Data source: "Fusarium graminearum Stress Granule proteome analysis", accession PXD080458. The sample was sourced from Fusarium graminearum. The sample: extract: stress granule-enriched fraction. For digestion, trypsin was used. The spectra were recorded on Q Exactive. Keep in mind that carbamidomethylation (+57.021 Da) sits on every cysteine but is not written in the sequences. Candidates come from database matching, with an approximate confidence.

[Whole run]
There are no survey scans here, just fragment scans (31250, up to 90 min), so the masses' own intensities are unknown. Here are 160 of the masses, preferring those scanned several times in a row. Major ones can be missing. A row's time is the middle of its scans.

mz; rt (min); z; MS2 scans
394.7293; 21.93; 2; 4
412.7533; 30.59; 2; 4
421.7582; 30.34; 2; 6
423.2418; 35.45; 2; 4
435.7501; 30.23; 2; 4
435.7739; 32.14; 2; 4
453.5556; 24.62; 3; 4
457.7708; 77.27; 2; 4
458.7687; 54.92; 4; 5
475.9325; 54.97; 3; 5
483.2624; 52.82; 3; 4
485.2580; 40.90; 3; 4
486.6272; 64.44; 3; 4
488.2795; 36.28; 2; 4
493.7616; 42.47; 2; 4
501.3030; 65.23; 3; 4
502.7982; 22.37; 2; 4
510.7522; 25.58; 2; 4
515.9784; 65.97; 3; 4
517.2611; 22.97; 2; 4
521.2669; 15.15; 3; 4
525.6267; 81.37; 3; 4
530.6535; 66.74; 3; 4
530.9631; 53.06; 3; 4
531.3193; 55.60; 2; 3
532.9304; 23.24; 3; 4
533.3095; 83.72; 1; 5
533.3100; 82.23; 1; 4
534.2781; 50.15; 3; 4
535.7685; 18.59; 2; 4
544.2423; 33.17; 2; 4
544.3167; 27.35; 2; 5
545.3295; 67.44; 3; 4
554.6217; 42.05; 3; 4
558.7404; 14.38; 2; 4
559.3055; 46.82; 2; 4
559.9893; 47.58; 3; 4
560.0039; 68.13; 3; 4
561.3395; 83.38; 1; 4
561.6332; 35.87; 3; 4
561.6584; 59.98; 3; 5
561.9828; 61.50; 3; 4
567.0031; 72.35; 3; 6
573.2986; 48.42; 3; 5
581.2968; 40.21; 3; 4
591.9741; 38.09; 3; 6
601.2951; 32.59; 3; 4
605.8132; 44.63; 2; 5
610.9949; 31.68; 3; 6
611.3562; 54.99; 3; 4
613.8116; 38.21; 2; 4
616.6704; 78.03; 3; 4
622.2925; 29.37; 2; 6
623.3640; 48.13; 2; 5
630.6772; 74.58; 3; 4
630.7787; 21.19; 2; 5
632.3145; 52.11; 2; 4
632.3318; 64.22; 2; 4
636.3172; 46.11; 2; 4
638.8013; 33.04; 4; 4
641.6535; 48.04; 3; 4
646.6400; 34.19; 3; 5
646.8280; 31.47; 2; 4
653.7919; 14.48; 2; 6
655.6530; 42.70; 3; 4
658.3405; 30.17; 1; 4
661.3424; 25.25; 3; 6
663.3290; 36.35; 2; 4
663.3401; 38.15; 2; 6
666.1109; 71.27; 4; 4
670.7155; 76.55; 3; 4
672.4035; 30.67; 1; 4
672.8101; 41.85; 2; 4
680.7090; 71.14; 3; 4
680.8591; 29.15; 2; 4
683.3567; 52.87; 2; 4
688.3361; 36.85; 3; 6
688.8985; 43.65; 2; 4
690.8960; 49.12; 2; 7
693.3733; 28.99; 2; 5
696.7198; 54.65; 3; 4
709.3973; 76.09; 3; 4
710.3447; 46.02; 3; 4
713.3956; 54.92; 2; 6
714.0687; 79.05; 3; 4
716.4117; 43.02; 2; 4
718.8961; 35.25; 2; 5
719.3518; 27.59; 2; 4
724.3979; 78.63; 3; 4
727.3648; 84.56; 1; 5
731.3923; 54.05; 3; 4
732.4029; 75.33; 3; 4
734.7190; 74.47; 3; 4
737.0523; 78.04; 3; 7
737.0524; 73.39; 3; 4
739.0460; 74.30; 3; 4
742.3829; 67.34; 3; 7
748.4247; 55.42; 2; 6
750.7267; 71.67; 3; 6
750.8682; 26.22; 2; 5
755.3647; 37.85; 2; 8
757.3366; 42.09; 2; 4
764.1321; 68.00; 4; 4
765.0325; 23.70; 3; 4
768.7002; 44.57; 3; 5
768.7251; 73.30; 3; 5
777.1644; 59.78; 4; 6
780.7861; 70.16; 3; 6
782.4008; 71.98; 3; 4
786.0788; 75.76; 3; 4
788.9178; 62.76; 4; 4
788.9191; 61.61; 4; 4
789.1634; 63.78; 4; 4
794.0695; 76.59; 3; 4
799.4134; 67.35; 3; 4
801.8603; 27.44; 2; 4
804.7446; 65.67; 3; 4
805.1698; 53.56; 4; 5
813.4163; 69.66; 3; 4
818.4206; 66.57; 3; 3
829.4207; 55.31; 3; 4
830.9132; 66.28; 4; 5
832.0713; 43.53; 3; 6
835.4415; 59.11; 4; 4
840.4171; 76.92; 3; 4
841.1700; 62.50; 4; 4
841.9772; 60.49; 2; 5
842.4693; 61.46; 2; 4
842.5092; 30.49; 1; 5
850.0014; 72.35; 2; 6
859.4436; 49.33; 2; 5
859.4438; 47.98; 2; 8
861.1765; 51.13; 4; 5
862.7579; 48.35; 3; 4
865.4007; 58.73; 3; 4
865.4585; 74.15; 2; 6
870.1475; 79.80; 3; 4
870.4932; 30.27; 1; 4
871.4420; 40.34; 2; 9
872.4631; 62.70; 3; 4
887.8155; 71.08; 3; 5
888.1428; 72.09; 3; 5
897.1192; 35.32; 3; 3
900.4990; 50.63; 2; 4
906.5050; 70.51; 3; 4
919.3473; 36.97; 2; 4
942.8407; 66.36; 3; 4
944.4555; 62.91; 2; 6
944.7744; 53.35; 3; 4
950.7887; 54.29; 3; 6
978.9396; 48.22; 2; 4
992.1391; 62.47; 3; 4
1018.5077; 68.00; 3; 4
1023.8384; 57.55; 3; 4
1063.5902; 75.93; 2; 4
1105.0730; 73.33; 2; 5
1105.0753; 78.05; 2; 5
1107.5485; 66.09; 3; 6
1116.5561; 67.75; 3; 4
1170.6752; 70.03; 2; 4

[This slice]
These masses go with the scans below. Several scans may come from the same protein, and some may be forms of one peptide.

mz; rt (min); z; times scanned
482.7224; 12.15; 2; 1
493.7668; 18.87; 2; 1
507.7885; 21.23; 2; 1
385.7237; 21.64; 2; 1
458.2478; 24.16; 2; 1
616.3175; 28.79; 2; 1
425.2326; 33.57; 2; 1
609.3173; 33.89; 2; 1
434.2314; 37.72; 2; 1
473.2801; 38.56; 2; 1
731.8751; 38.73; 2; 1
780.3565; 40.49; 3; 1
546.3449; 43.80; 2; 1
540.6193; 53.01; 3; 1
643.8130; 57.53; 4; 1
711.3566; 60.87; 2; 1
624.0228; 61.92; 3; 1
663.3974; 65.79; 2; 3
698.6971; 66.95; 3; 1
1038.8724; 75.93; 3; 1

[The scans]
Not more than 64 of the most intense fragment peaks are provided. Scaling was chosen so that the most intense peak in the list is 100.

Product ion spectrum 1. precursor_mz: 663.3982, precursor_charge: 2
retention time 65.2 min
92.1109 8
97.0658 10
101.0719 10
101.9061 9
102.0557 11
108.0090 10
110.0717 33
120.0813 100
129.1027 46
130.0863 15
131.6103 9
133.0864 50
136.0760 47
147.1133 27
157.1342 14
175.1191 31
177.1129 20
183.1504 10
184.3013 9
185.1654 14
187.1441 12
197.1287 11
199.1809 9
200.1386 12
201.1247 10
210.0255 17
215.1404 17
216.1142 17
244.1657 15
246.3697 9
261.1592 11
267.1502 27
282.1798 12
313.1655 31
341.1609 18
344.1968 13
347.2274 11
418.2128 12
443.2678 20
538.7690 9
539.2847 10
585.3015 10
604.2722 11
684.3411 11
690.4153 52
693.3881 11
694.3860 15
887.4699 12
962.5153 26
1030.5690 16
Peptide call: none found

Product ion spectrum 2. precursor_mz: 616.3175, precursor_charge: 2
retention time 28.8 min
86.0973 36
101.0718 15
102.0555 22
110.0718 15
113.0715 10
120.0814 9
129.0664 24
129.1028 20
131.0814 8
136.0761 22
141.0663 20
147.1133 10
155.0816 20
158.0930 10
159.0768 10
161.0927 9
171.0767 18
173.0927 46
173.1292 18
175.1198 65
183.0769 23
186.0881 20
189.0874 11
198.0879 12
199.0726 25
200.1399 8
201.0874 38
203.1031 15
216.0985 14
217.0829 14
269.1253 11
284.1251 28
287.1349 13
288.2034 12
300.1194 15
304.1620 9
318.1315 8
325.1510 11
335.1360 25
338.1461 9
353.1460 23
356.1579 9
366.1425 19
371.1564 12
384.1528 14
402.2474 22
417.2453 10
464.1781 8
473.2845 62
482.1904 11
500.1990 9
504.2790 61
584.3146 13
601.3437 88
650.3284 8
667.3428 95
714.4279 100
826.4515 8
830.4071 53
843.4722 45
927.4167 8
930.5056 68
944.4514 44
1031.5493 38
Peptide call: EATSELQANLR
Confidence: 0.99
Other contenders: nothing close
Source protein: V-type proton ATPase catalytic subunit A (MDCFG202_LOCUS457128, A0A9N8RL27, Gibberella zeae)
Fragment matches:
* 86.0973 = L/I immonium
* 101.0718 = Q immonium
* 102.0555 = a1
* 158.0930 = y1-NH3
* 161.0927 = internal TS-CO
* 171.0767 = internal TS-H2O
* 173.0927 = a2
* 175.1198 = y1
* 183.0769 = b2-H2O
* 186.0881 = internal AN
* 189.0874 = internal TS
* 199.0726 = internal SE-H2O
* 201.0874 = b2
* 217.0829 = internal SE
* 284.1251 = b3-H2O
* 288.2034 = y2
* 300.1194 = internal TSE-H2O
* 318.1315 = internal TSE
* 371.1564 = b4-H2O
* 402.2474 = y3
* 473.2845 = y4
* 500.1990 = b5-H2O
* 584.3146 = y5-NH3
* 601.3437 = y5
* 714.4279 = y6
* 826.4515 = y7-NH3
* 843.4722 = y7
* 927.4167 = b9-NH3
* 930.5056 = y8
* 1031.5493 = y9

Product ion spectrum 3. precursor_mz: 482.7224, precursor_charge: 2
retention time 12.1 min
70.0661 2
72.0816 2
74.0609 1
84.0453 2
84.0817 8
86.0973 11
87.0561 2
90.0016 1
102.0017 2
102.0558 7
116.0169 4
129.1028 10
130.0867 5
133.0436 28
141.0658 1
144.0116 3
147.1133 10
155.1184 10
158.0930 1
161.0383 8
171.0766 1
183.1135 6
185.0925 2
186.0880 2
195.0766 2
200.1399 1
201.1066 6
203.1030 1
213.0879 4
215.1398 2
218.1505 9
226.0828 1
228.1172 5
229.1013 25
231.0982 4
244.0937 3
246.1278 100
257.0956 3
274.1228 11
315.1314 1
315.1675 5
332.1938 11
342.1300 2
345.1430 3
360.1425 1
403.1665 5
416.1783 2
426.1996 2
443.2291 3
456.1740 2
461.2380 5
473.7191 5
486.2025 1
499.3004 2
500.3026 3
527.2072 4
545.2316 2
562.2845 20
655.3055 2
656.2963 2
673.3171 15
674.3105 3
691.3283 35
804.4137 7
Peptide call: CLETENAK
Confidence: 0.99
Other contenders: nothing close
Source protein: GPI anchored serine-threonine rich protein (FUG_LOCUS179063, A0A2H3H1C6, Gibberella zeae)
Fragment matches:
* 74.0609 = T immonium
* 84.0453 = E-H2O immonium
* 84.0817 = K-NH3 immonium
* 86.0973 = L/I immonium
* 87.0561 = N immonium
* 102.0558 = E immonium
* 129.1028 = y1-H2O
* 130.0867 = y1-NH3
* 133.0436 = a1
* 147.1133 = y1
* 158.0930 = internal NA-CO
* 186.0880 = internal NA
* 200.1399 = y2-H2O
* 203.1030 = internal ET-CO
* 213.0879 = internal ET-H2O
* 218.1505 = y2
* 226.0828 = internal EN-H2O
* 231.0982 = internal ET
* 244.0937 = internal EN
* 246.1278 = a2
* 274.1228 = b2
* 315.1314 = internal ENA
* 315.1675 = y3-NH3
* 332.1938 = y3
* 342.1300 = internal ETE-H2O
* 345.1430 = internal TEN
* 360.1425 = internal ETE
* 403.1665 = b3
* 416.1783 = internal TENA
* 443.2291 = y4-H2O
* 461.2380 = y4
* 473.7191 = precursor-H2O++
* 486.2025 = b4-H2O
* 562.2845 = y5
* 673.3171 = y6-H2O
* 691.3283 = y6
* 804.4137 = y7

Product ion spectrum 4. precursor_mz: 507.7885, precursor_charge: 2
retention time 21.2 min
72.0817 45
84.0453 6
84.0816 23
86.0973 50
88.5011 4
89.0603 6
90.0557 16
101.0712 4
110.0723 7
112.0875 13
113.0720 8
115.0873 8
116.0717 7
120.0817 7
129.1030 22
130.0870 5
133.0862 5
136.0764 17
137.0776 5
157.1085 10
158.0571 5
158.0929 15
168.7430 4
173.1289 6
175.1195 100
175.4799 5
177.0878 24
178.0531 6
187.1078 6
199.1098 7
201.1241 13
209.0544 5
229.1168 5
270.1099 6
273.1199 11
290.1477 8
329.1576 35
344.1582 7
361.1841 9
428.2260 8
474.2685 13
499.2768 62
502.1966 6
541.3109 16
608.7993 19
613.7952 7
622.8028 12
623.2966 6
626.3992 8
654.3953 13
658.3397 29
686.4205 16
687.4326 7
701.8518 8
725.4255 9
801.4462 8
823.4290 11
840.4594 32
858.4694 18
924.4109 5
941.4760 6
Peptide call: RGDVIIADR
Confidence: 0.99
Other contenders: nothing close
Source protein: serine C-palmitoyltransferase (FUG_LOCUS562628, A0A2H3GJ74, Gibberella zeae)
Fragment matches:
* 72.0817 = V immonium
* 86.0973 = L/I immonium
* 112.0875 = R-NH3 immonium
* 157.1085 = y1-H2O
* 158.0929 = y1-NH3
* 175.1195 = y1
* 273.1199 = y2-NH3
* 290.1477 = y2
* 329.1576 = b3
* 344.1582 = y3-NH3
* 361.1841 = y3
* 428.2260 = b4
* 474.2685 = y4
* 499.2768 = precursor-NH3++
* 541.3109 = b5
* 626.3992 = a6
* 654.3953 = b6
* 686.4205 = y6
* 725.4255 = b7
* 801.4462 = y7
* 823.4290 = b8-NH3
* 840.4594 = b8
* 858.4694 = y8

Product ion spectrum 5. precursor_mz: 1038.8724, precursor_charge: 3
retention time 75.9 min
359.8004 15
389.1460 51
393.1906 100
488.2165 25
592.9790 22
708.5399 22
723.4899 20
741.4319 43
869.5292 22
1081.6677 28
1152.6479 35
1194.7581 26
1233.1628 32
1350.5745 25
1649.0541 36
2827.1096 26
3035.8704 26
Peptide call: SDWVYCPSDLENPIMLLVLKPEVVAAR
Confidence: 0.90
Other contenders: nothing close
Source protein: serine C-palmitoyltransferase (FUG_LOCUS562628, A0A2H3GJ74, Gibberella zeae)
Fragment matches:
* 389.1460 = b3
* 488.2165 = b4
* 741.4319 = y7
* 869.5292 = y8
* 1081.6677 = y10
* 1152.6479 = y21++
* 1194.7581 = y11

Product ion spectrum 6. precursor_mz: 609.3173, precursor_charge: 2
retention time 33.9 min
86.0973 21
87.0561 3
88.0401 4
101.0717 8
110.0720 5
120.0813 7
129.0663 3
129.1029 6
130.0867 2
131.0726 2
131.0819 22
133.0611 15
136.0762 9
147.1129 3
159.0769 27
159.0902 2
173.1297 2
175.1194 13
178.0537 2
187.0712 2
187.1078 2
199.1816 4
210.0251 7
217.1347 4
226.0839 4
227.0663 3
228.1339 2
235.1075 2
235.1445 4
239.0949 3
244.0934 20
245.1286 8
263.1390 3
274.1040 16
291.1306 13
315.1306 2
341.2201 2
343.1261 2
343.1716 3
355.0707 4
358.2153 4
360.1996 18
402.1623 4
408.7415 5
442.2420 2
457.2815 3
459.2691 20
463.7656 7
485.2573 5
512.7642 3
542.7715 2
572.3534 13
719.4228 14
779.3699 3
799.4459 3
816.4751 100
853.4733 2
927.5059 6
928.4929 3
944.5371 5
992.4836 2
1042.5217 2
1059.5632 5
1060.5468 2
Peptide call: SADQPFIVGQR
Confidence: 0.99
Other contenders: nothing close
Source protein: V-type proton ATPase catalytic subunit A (MDCFG202_LOCUS457128, A0A9N8RL27, Gibberella zeae)
Fragment matches:
* 86.0973 = L/I immonium
* 88.0401 = D immonium
* 101.0717 = Q immonium
* 120.0813 = F immonium
* 131.0819 = a2
* 159.0769 = b2
* 175.1194 = y1
* 187.0712 = internal AD
* 217.1347 = internal PF-CO
* 244.0934 = internal DQ
* 245.1286 = internal PF
* 274.1040 = b3
* 315.1306 = internal ADQ
* 343.1716 = y3-NH3
* 358.2153 = internal PFI
* 360.1996 = y3
* 402.1623 = b4
* 408.7415 = y7++
* 442.2420 = y4-NH3
* 457.2815 = internal PFIV
* 459.2691 = y4
* 572.3534 = y5
* 719.4228 = y6
* 799.4459 = y7-NH3
* 816.4751 = y7
* 927.5059 = y8-NH3
* 944.5371 = y8
* 1059.5632 = y9

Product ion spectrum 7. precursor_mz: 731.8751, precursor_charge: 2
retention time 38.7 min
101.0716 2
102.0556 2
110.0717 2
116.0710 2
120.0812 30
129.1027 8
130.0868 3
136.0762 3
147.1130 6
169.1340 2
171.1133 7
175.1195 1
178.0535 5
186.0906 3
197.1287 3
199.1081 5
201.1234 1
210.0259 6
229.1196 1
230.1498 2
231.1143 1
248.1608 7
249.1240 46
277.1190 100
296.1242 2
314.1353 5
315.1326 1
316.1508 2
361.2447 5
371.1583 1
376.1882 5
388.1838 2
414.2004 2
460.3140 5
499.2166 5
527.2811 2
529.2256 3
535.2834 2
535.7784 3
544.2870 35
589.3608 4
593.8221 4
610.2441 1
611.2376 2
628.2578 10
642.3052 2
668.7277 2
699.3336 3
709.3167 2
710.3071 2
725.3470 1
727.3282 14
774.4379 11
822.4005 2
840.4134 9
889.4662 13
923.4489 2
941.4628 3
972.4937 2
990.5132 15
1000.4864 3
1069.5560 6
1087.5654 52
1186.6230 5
Peptide call: FEVPTDGQEVITK
Confidence: 0.99
Other contenders: nothing close
Source protein: V-type proton ATPase catalytic subunit A (MDCFG202_LOCUS457128, A0A9N8RL27, Gibberella zeae)
Fragment matches:
* 101.0716 = Q immonium
* 102.0556 = E immonium
* 120.0812 = F immonium
* 129.1027 = y1-H2O
* 130.0868 = y1-NH3
* 147.1130 = y1
* 169.1340 = internal VP-CO
* 171.1133 = internal PT-CO
* 197.1287 = internal VP
* 199.1081 = internal PT
* 201.1234 = internal EV-CO
* 229.1196 = internal EV
* 230.1498 = y2-H2O
* 248.1608 = y2
* 249.1240 = a2
* 277.1190 = b2
* 296.1242 = internal PTD-H2O
* 314.1353 = internal PTD
* 315.1326 = internal GQE
* 361.2447 = y3
* 371.1583 = internal PTDG
* 376.1882 = b3
* 414.2004 = internal GQEV
* 460.3140 = y4
* 499.2166 = internal PTDGQ
* 535.2834 = y10-H2O++
* 535.7784 = y10-NH3++
* 544.2870 = y10++
* 589.3608 = y5
* 593.8221 = y11++
* 628.2578 = internal PTDGQE
* 774.4379 = y7
* 889.4662 = y8
* 972.4937 = y9-H2O
* 990.5132 = y9
* 1069.5560 = y10-H2O
* 1087.5654 = y10

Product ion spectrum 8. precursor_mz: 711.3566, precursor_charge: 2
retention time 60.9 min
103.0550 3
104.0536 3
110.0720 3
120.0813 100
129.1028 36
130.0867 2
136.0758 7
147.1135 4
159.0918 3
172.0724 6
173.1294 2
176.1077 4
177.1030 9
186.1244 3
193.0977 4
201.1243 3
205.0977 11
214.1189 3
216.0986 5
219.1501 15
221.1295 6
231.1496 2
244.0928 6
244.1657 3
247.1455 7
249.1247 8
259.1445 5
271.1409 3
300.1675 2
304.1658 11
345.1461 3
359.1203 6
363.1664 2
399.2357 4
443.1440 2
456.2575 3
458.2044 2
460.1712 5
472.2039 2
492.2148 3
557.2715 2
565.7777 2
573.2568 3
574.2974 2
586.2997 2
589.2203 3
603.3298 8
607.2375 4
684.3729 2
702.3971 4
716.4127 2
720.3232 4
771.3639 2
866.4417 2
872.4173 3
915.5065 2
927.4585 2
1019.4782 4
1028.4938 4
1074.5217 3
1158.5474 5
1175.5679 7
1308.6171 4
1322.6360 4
Peptide call: none found

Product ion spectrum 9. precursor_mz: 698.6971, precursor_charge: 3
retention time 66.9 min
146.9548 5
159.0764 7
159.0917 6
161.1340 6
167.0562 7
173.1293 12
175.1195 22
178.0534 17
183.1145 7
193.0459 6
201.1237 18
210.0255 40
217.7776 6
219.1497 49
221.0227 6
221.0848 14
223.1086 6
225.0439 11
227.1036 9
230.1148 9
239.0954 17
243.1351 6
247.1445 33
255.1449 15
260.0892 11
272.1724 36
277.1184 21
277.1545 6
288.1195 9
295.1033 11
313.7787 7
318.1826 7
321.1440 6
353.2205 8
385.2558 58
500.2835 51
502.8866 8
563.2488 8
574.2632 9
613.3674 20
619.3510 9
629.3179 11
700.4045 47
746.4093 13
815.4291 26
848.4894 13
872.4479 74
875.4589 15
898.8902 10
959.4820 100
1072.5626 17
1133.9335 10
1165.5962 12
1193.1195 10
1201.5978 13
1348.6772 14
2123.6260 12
Peptide call: FVVTEGLFELSGDSIDLPR
Confidence: 0.99
Other contenders: nothing close
Source protein: serine C-palmitoyltransferase (FUG_LOCUS562628, A0A2H3GJ74, Gibberella zeae)
Fragment matches:
* 173.1293 = internal VT-CO
* 175.1195 = y1
* 183.1145 = internal VT-H2O
* 201.1237 = internal VT
* 219.1497 = a2
* 243.1351 = internal EL
* 247.1445 = b2
* 255.1449 = y2-NH3
* 260.0892 = internal SGD
* 272.1724 = y2
* 277.1184 = internal FE
* 288.1195 = internal TEG
* 318.1826 = internal GLF
* 385.2558 = y3
* 500.2835 = y4
* 613.3674 = y5
* 700.4045 = y6
* 746.4093 = b7
* 815.4291 = y7
* 872.4479 = y8
* 959.4820 = y9
* 1072.5626 = y10
* 1201.5978 = y11
* 1348.6772 = y12

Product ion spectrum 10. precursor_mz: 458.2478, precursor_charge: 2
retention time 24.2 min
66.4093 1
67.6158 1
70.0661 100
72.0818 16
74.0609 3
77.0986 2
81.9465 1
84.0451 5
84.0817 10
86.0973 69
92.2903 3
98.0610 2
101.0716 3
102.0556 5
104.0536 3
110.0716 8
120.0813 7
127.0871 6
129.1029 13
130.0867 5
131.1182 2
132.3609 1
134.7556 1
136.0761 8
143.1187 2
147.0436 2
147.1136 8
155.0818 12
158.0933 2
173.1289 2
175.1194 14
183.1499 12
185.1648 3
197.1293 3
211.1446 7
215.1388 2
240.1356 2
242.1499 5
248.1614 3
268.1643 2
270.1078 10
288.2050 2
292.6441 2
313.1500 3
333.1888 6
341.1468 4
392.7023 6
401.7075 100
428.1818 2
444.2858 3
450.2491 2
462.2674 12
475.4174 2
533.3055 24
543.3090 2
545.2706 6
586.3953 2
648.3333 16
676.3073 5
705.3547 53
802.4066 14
Peptide call: LPGDASSLR
Confidence: 0.99
Other contenders: nothing close
Source protein: V-type proton ATPase catalytic subunit A (MDCFG202_LOCUS457128, A0A9N8RL27, Gibberella zeae)
Fragment matches:
* 70.0661 = P immonium
* 86.0973 = L/I immonium
* 127.0871 = internal PG-CO
* 155.0818 = internal PG
* 158.0933 = y1-NH3
* 175.1194 = y1
* 183.1499 = a2
* 211.1446 = b2
* 268.1643 = b3
* 270.1078 = internal PGD
* 288.2050 = y2
* 341.1468 = internal PGDA
* 392.7023 = y8-H2O++
* 401.7075 = y8++
* 428.1818 = internal PGDAS
* 462.2674 = y4
* 533.3055 = y5
* 648.3333 = y6
* 705.3547 = y7
* 802.4066 = y8

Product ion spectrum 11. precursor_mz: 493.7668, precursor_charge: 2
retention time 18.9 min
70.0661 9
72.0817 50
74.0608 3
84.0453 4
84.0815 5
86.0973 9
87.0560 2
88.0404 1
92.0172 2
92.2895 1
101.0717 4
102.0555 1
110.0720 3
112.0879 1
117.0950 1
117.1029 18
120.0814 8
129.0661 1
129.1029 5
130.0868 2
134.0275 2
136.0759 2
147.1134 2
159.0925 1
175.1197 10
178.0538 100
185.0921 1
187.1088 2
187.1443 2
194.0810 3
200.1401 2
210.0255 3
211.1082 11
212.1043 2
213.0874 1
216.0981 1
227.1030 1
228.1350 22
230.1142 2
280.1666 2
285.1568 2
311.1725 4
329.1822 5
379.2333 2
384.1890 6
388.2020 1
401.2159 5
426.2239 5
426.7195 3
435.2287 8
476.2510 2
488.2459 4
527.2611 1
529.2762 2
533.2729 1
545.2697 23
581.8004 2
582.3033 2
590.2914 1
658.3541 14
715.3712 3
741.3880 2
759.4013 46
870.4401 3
Peptide call: VQTLGSPER
Confidence: 0.99
Other contenders: nothing close
Source protein: V-type proton ATPase catalytic subunit A (MDCFG202_LOCUS457128, A0A9N8RL27, Gibberella zeae)
Fragment matches:
* 70.0661 = P immonium
* 72.0817 = V immonium
* 74.0608 = T immonium
* 84.0453 = E-H2O immonium
* 86.0973 = L/I immonium
* 101.0717 = Q immonium
* 102.0555 = E immonium
* 112.0879 = R-NH3 immonium
* 175.1197 = y1
* 185.0921 = internal SP
* 200.1401 = a2
* 211.1082 = b2-NH3
* 212.1043 = internal QT-H2O
* 227.1030 = internal PE
* 228.1350 = b2
* 230.1142 = internal QT
* 311.1725 = b3-H2O
* 329.1822 = b3
* 384.1890 = y3-NH3
* 401.2159 = y3
* 435.2287 = y8-H2O++
* 488.2459 = y4
* 527.2611 = y5-H2O
* 545.2697 = y5
* 658.3541 = y6
* 741.3880 = y7-H2O
* 759.4013 = y7
* 870.4401 = y8-NH3

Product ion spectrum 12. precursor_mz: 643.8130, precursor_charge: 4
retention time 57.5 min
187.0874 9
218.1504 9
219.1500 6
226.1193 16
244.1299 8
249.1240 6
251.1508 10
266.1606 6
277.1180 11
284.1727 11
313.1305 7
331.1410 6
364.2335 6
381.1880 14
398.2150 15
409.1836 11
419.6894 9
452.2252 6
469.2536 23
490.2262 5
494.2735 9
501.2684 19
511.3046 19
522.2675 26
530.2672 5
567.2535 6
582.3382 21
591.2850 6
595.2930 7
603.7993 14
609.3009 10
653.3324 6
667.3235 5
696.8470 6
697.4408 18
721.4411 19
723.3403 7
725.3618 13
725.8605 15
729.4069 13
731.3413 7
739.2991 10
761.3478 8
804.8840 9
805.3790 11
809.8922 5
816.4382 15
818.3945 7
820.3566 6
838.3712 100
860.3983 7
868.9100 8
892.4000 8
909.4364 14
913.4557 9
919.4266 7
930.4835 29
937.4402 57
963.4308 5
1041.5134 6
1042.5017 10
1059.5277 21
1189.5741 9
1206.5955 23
Peptide call: VGDHLSGGDVWGSVFENSFLANHK
Confidence: 0.99
Other contenders: nothing close
Source protein: V-type proton ATPase catalytic subunit A (MDCFG202_LOCUS457128, A0A9N8RL27, Gibberella zeae)
Fragment matches:
* 244.1299 = a3
* 249.1240 = internal FE-CO
* 251.1508 = internal HL
* 266.1606 = y2-H2O
* 277.1180 = internal FE
* 284.1727 = y2
* 313.1305 = internal WGS-H2O
* 331.1410 = internal WGS
* 381.1880 = y3-NH3
* 398.2150 = y3
* 409.1836 = b4
* 419.6894 = b9++
* 452.2252 = y4-NH3
* 469.2536 = y4
* 494.2735 = a5
* 522.2675 = b5
* 530.2672 = y9++
* 582.3382 = y5
* 591.2850 = b6-H2O
* 595.2930 = y10-NH3++
* 603.7993 = y10++
* 609.3009 = b6
* 653.3324 = y11++
* 696.8470 = y12++
* 723.3403 = b8
* 725.3618 = y13++
* 725.8605 = y13++ M+1
* 729.4069 = y6
* 809.8922 = y14-NH3++
* 816.4382 = y7
* 818.3945 = y14++
* 820.3566 = b9-H2O
* 838.3712 = b9
* 913.4557 = y8-NH3
* 919.4266 = b10-H2O
* 930.4835 = y8
* 937.4402 = b10
* 1041.5134 = y9-H2O
* 1042.5017 = y9-NH3
* 1059.5277 = y9
* 1189.5741 = y10-NH3
* 1206.5955 = y10

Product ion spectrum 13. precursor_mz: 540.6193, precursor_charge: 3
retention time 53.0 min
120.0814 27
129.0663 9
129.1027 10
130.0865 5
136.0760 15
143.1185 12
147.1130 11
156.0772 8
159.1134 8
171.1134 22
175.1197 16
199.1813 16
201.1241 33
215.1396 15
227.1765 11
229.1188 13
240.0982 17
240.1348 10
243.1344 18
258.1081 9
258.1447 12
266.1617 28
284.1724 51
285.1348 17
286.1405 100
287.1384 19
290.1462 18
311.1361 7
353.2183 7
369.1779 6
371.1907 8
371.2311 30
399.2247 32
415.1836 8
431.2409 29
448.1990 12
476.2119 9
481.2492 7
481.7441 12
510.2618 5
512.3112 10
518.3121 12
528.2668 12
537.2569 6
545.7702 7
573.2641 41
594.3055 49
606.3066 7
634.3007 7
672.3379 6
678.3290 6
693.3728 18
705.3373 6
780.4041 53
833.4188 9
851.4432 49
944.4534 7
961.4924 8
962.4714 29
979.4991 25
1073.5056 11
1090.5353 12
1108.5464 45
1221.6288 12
Peptide call: LGDIIEQASVYFHK
Confidence: 0.99
Other contenders: nothing close
Source protein: serine C-palmitoyltransferase (FUG_LOCUS562628, A0A2H3GJ74, Gibberella zeae)
Fragment matches:
* 120.0814 = F immonium
* 129.1027 = y1-H2O
* 130.0865 = y1-NH3
* 136.0760 = Y immonium
* 143.1185 = a2
* 147.1130 = y1
* 171.1134 = b2
* 199.1813 = internal II-CO
* 201.1241 = internal DI-CO
* 215.1396 = internal IE-CO
* 227.1765 = internal II
* 229.1188 = internal DI
* 240.0982 = internal EQ-H2O
* 243.1344 = internal IE
* 258.1081 = internal EQ
* 258.1447 = a3
* 266.1617 = y2-H2O
* 284.1724 = y2
* 285.1348 = internal FH
* 286.1405 = b3
* 371.1907 = internal IEQ
* 371.2311 = a4
* 399.2247 = b4
* 431.2409 = y3
* 448.1990 = internal YFH
* 481.2492 = y8-H2O++
* 481.7441 = y8-NH3++
* 512.3112 = b5
* 545.7702 = y9-H2O++
* 594.3055 = y4
* 693.3728 = y5
* 780.4041 = y6
* 851.4432 = y7
* 961.4924 = y8-H2O
* 962.4714 = y8-NH3
* 979.4991 = y8
* 1090.5353 = y9-H2O
* 1108.5464 = y9
* 1221.6288 = y10

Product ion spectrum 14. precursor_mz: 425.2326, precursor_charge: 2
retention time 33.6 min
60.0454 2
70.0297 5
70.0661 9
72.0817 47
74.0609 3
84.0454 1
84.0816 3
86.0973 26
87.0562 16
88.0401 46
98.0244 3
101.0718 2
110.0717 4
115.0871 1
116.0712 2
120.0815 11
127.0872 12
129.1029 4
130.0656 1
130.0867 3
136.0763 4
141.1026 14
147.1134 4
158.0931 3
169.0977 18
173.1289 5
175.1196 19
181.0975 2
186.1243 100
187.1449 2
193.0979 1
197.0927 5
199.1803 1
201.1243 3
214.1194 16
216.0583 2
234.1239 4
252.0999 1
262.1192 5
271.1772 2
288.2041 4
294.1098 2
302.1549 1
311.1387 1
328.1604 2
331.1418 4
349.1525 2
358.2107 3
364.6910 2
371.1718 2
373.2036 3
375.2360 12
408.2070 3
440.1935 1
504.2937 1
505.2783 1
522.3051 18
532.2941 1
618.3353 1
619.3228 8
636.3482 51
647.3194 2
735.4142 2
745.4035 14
Peptide call: NVNFSIR
Confidence: 0.99
Other contenders: nothing close
Source protein: serine C-palmitoyltransferase (FUG_LOCUS562628, A0A2H3GJ74, Gibberella zeae)
Fragment matches:
* 60.0454 = S immonium
* 72.0817 = V immonium
* 86.0973 = L/I immonium
* 87.0562 = a1
* 120.0815 = F immonium
* 158.0931 = y1-NH3
* 173.1289 = internal SI-CO
* 175.1196 = y1
* 186.1243 = a2
* 197.0927 = b2-NH3
* 201.1243 = internal SI
* 214.1194 = b2
* 234.1239 = internal NF-CO
* 262.1192 = internal NF
* 271.1772 = y2-NH3
* 288.2041 = y2
* 311.1387 = b3-NH3
* 328.1604 = b3
* 331.1418 = internal NFS-H2O
* 349.1525 = internal NFS
* 358.2107 = y3-NH3
* 375.2360 = y3
* 504.2937 = y4-H2O
* 505.2783 = y4-NH3
* 522.3051 = y4
* 618.3353 = y5-H2O
* 619.3228 = y5-NH3
* 636.3482 = y5
* 735.4142 = y6

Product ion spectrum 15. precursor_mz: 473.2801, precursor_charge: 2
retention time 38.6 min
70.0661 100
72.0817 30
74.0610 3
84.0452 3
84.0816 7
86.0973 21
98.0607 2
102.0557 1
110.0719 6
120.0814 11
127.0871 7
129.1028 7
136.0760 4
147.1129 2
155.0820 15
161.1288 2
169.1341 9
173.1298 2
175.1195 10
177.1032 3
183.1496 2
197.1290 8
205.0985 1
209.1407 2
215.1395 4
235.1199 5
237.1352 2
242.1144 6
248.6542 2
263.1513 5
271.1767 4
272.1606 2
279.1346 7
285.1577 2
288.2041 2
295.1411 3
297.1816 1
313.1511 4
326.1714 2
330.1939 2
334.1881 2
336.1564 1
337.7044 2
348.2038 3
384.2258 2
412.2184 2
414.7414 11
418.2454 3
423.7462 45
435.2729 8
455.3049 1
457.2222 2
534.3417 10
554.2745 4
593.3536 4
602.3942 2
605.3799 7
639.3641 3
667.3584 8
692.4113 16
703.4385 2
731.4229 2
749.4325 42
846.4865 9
Peptide call: VPGSAVFLR
Confidence: 0.99
Other contenders: nothing close
Source protein: serine C-palmitoyltransferase (FUG_LOCUS562628, A0A2H3GJ74, Gibberella zeae)
Fragment matches:
* 70.0661 = P immonium
* 72.0817 = V immonium
* 86.0973 = L/I immonium
* 120.0814 = F immonium
* 127.0871 = internal PG-CO
* 155.0820 = internal PG
* 169.1341 = a2
* 175.1195 = y1
* 197.1290 = b2
* 242.1144 = internal PGS
* 271.1767 = y2-NH3
* 288.2041 = y2
* 313.1511 = internal PGSA
* 337.7044 = y6-H2O++
* 384.2258 = a5
* 412.2184 = b5
* 414.7414 = y8-H2O++
* 418.2454 = y3-NH3
* 423.7462 = y8++
* 435.2729 = y3
* 534.3417 = y4
* 605.3799 = y5
* 692.4113 = y6
* 731.4229 = y7-H2O
* 749.4325 = y7
* 846.4865 = y8

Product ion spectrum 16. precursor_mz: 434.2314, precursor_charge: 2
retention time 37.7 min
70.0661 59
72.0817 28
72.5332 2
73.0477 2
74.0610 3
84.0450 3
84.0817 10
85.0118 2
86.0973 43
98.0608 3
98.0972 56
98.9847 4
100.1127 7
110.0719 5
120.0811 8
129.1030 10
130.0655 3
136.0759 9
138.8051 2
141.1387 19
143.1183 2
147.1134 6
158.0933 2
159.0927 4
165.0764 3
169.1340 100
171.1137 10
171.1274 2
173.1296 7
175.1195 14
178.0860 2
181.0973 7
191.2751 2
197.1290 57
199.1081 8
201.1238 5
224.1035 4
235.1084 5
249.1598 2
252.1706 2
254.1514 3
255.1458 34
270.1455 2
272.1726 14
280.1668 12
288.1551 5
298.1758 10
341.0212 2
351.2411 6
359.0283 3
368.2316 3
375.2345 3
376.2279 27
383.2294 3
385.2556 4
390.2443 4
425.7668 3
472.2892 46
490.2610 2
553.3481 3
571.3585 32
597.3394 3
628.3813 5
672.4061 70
Peptide call: unknown

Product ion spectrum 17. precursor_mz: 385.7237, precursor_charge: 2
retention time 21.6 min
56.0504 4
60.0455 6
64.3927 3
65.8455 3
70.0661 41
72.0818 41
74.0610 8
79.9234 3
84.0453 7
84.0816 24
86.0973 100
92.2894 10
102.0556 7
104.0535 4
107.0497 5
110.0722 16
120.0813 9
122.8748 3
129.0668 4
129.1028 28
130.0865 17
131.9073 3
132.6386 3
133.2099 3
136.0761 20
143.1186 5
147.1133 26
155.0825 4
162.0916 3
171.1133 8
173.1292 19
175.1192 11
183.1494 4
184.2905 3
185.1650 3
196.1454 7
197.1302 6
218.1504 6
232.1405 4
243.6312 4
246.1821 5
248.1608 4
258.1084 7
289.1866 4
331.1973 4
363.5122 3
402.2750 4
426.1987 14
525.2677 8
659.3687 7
Peptide call: VPGDGVVK
Confidence: 0.55
Other contenders: PEQAVVK (0.10); VPVDNVK (0.05); something else (0.30)
Source protein: DNA polymerase epsilon catalytic subunit (FUG_LOCUS356027, A0A4E9DVE7, Gibberella zeae), if the peptide is right
Fragment matches, taking the likeliest candidate:
* 70.0661 = P immonium
* 72.0818 = V immonium
* 84.0816 = K-NH3 immonium
* 129.1028 = y1-H2O
* 130.0865 = y1-NH3
* 147.1133 = y1
* 197.1302 = b2
* 246.1821 = y2
* 402.2750 = y4
* 426.1987 = b5
* 525.2677 = b6

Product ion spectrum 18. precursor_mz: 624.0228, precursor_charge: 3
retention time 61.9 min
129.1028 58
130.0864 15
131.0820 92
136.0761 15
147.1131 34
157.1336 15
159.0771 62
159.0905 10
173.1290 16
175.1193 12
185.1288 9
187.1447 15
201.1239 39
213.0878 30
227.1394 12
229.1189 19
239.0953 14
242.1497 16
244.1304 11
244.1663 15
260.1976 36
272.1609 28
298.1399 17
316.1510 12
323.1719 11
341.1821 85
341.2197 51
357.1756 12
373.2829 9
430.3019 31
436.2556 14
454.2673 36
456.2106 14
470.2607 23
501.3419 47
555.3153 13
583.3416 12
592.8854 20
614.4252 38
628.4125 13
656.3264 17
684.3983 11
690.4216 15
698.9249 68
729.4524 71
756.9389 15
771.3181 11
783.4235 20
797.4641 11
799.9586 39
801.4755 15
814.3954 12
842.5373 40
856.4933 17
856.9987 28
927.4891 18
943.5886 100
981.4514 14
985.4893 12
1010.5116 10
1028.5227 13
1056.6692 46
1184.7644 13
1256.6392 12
Peptide call: SALSDPDKITLDIAGLIK
Confidence: 0.99
Other contenders: nothing close
Source protein: V-type proton ATPase catalytic subunit A (MDCFG202_LOCUS457128, A0A9N8RL27, Gibberella zeae)
Fragment matches:
* 129.1028 = y1-H2O
* 130.0864 = y1-NH3
* 131.0820 = a2
* 147.1131 = y1
* 157.1336 = internal AL-CO
* 159.0771 = b2
* 173.1290 = internal LS-CO
* 185.1288 = internal AL
* 187.1447 = y3++
* 201.1239 = internal LS
* 213.0878 = internal DP
* 229.1189 = internal LD
* 242.1497 = internal IAG
* 244.1304 = internal DK
* 244.1663 = a3
* 260.1976 = y2
* 272.1609 = b3
* 298.1399 = internal LSD-H2O
* 316.1510 = internal LSD
* 341.1821 = b4-H2O
* 357.1756 = internal DIAG
* 373.2829 = y3
* 430.3019 = y4
* 454.2673 = internal PDKI
* 456.2106 = b5-H2O
* 501.3419 = y5
* 555.3153 = internal PDKIT
* 592.8854 = y11++
* 614.4252 = y6
* 698.9249 = y13++
* 729.4524 = y7
* 799.9586 = y15++
* 814.3954 = b8
* 842.5373 = y8
* 856.4933 = y16++
* 856.9987 = y16++ M+1
* 927.4891 = b9
* 943.5886 = y9
* 1010.5116 = b10-H2O
* 1028.5227 = b10
* 1056.6692 = y10
* 1184.7644 = y11
* 1256.6392 = b12

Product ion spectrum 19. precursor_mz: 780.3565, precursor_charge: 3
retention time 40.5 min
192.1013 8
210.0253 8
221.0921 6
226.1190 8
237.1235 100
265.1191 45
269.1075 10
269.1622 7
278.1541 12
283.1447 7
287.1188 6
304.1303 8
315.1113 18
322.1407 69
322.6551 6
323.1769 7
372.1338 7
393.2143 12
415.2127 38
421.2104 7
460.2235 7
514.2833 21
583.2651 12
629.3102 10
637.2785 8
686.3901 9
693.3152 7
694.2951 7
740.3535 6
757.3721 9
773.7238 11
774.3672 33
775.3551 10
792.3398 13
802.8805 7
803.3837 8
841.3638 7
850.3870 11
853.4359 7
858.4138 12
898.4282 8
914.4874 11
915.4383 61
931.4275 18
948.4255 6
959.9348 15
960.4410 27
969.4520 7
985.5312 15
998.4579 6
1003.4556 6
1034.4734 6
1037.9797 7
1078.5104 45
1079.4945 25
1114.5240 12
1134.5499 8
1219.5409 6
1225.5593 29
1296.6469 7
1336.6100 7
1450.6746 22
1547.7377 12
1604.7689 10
Peptide call: TYGVGPCGPPQFYGTQDVHMK
Confidence: 0.99
Other contenders: nothing close
Source protein: serine C-palmitoyltransferase (FUG_LOCUS562628, A0A2H3GJ74, Gibberella zeae)
Fragment matches:
* 221.0921 = internal YG
* 226.1190 = internal PQ
* 237.1235 = a2
* 265.1191 = b2
* 269.1075 = internal HM
* 278.1541 = y2
* 304.1303 = b3-H2O
* 315.1113 = internal GPC
* 322.1407 = b3
* 372.1338 = internal GPCG
* 393.2143 = a4
* 415.2127 = y3
* 421.2104 = b4
* 460.2235 = b5-H2O
* 514.2833 = y4
* 629.3102 = y5
* 637.2785 = internal PCGPPQ
* 757.3721 = y6
* 774.3672 = y13++
* 792.3398 = b8
* 802.8805 = y14++
* 803.3837 = y14++ M+1
* 858.4138 = y7
* 915.4383 = y8
* 931.4275 = y16++
* 959.9348 = y17++
* 960.4410 = y17++ M+1
* 1037.9797 = y19++
* 1078.5104 = y9
* 1225.5593 = y10
* 1336.6100 = y11-NH3
* 1450.6746 = y12
* 1547.7377 = y13
* 1604.7689 = y14

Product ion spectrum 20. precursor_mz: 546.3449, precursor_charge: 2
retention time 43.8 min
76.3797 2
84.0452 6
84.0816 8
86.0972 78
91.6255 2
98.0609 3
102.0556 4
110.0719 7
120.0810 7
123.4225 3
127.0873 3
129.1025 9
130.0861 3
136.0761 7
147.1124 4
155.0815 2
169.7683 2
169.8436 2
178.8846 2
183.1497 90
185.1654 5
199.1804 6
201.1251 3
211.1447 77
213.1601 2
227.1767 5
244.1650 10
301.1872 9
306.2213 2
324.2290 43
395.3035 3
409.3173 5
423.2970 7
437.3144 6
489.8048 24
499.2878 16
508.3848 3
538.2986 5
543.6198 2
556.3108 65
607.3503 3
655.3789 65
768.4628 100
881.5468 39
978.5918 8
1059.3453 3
Peptide call: LPILVGPTGPK
Confidence: 0.99
Other contenders: nothing close
Source protein: serine C-palmitoyltransferase (FUG_LOCUS562628, A0A2H3GJ74, Gibberella zeae)
Fragment matches:
* 84.0816 = K-NH3 immonium
* 86.0972 = L/I immonium
* 127.0873 = internal GP-CO
* 129.1025 = y1-H2O
* 130.0861 = y1-NH3
* 147.1124 = y1
* 155.0815 = internal GP
* 183.1497 = a2
* 185.1654 = internal LV-CO
* 199.1804 = internal IL-CO
* 211.1447 = b2
* 213.1601 = internal LV
* 227.1767 = internal IL
* 244.1650 = y2
* 301.1872 = y3
* 306.2213 = b3-H2O
* 324.2290 = b3
* 409.3173 = a4
* 423.2970 = internal PILV
* 437.3144 = b4
* 489.8048 = y10++
* 499.2878 = y5
* 538.2986 = y6-H2O
* 556.3108 = y6
* 655.3789 = y7
* 768.4628 = y8
* 881.5468 = y9
* 978.5918 = y10

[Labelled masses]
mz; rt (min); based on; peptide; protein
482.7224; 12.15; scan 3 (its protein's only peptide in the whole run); CLETENAK; GPI anchored serine-threonine rich protein (A0A2H3H1C6) (rests on one peptide)
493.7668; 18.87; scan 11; VQTLGSPER; V-type proton ATPase catalytic subunit A (A0A9N8RL27)
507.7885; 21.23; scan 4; RGDVIIADR; serine C-palmitoyltransferase (A0A2H3GJ74)
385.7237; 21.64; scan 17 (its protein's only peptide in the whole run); VPGDGVVK (uncertain); DNA polymerase epsilon catalytic subunit (A0A4E9DVE7), if the peptide is right (rests on one peptide)
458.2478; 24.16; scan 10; LPGDASSLR; V-type proton ATPase catalytic subunit A (A0A9N8RL27)
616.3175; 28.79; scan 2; EATSELQANLR; V-type proton ATPase catalytic subunit A (A0A9N8RL27)
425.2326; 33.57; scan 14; NVNFSIR; serine C-palmitoyltransferase (A0A2H3GJ74)
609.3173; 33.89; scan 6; SADQPFIVGQR; V-type proton ATPase catalytic subunit A (A0A9N8RL27)
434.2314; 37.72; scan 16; not assigned; -
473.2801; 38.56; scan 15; VPGSAVFLR; serine C-palmitoyltransferase (A0A2H3GJ74)
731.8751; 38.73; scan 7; FEVPTDGQEVITK; V-type proton ATPase catalytic subunit A (A0A9N8RL27)
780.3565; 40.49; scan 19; TYGVGPCGPPQFYGTQDVHMK; serine C-palmitoyltransferase (A0A2H3GJ74)
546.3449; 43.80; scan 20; LPILVGPTGPK; serine C-palmitoyltransferase (A0A2H3GJ74)
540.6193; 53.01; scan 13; LGDIIEQASVYFHK; serine C-palmitoyltransferase (A0A2H3GJ74)
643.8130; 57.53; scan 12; VGDHLSGGDVWGSVFENSFLANHK; V-type proton ATPase catalytic subunit A (A0A9N8RL27)
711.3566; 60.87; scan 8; not assigned; -
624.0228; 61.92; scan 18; SALSDPDKITLDIAGLIK; V-type proton ATPase catalytic subunit A (A0A9N8RL27)
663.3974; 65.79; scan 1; not assigned; -
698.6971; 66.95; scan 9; FVVTEGLFELSGDSIDLPR; serine C-palmitoyltransferase (A0A2H3GJ74)
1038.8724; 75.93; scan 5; SDWVYCPSDLENPIMLLVLKPEVVAAR; serine C-palmitoyltransferase (A0A2H3GJ74)

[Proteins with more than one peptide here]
- Scans 2, 6, 7, 10, 11, 12 and 18: 7 peptides of V-type proton ATPase catalytic subunit A (MDCFG202_LOCUS457128, A0A9N8RL27, Gibberella zeae). These scans cover residues 334-357, 414-424, 584-592, 691-708, 758-768, 772-784 and 867-875 of its 1102 residues.
- Scans 4, 5, 9, 13, 14, 15, 19 and 20: 8 peptides of serine C-palmitoyltransferase (FUG_LOCUS562628, A0A2H3GJ74, Gibberella zeae). These scans cover residues 10-32, 106-116, 152-172, 206-221, 263-281 and 403-429 of its 516 residues.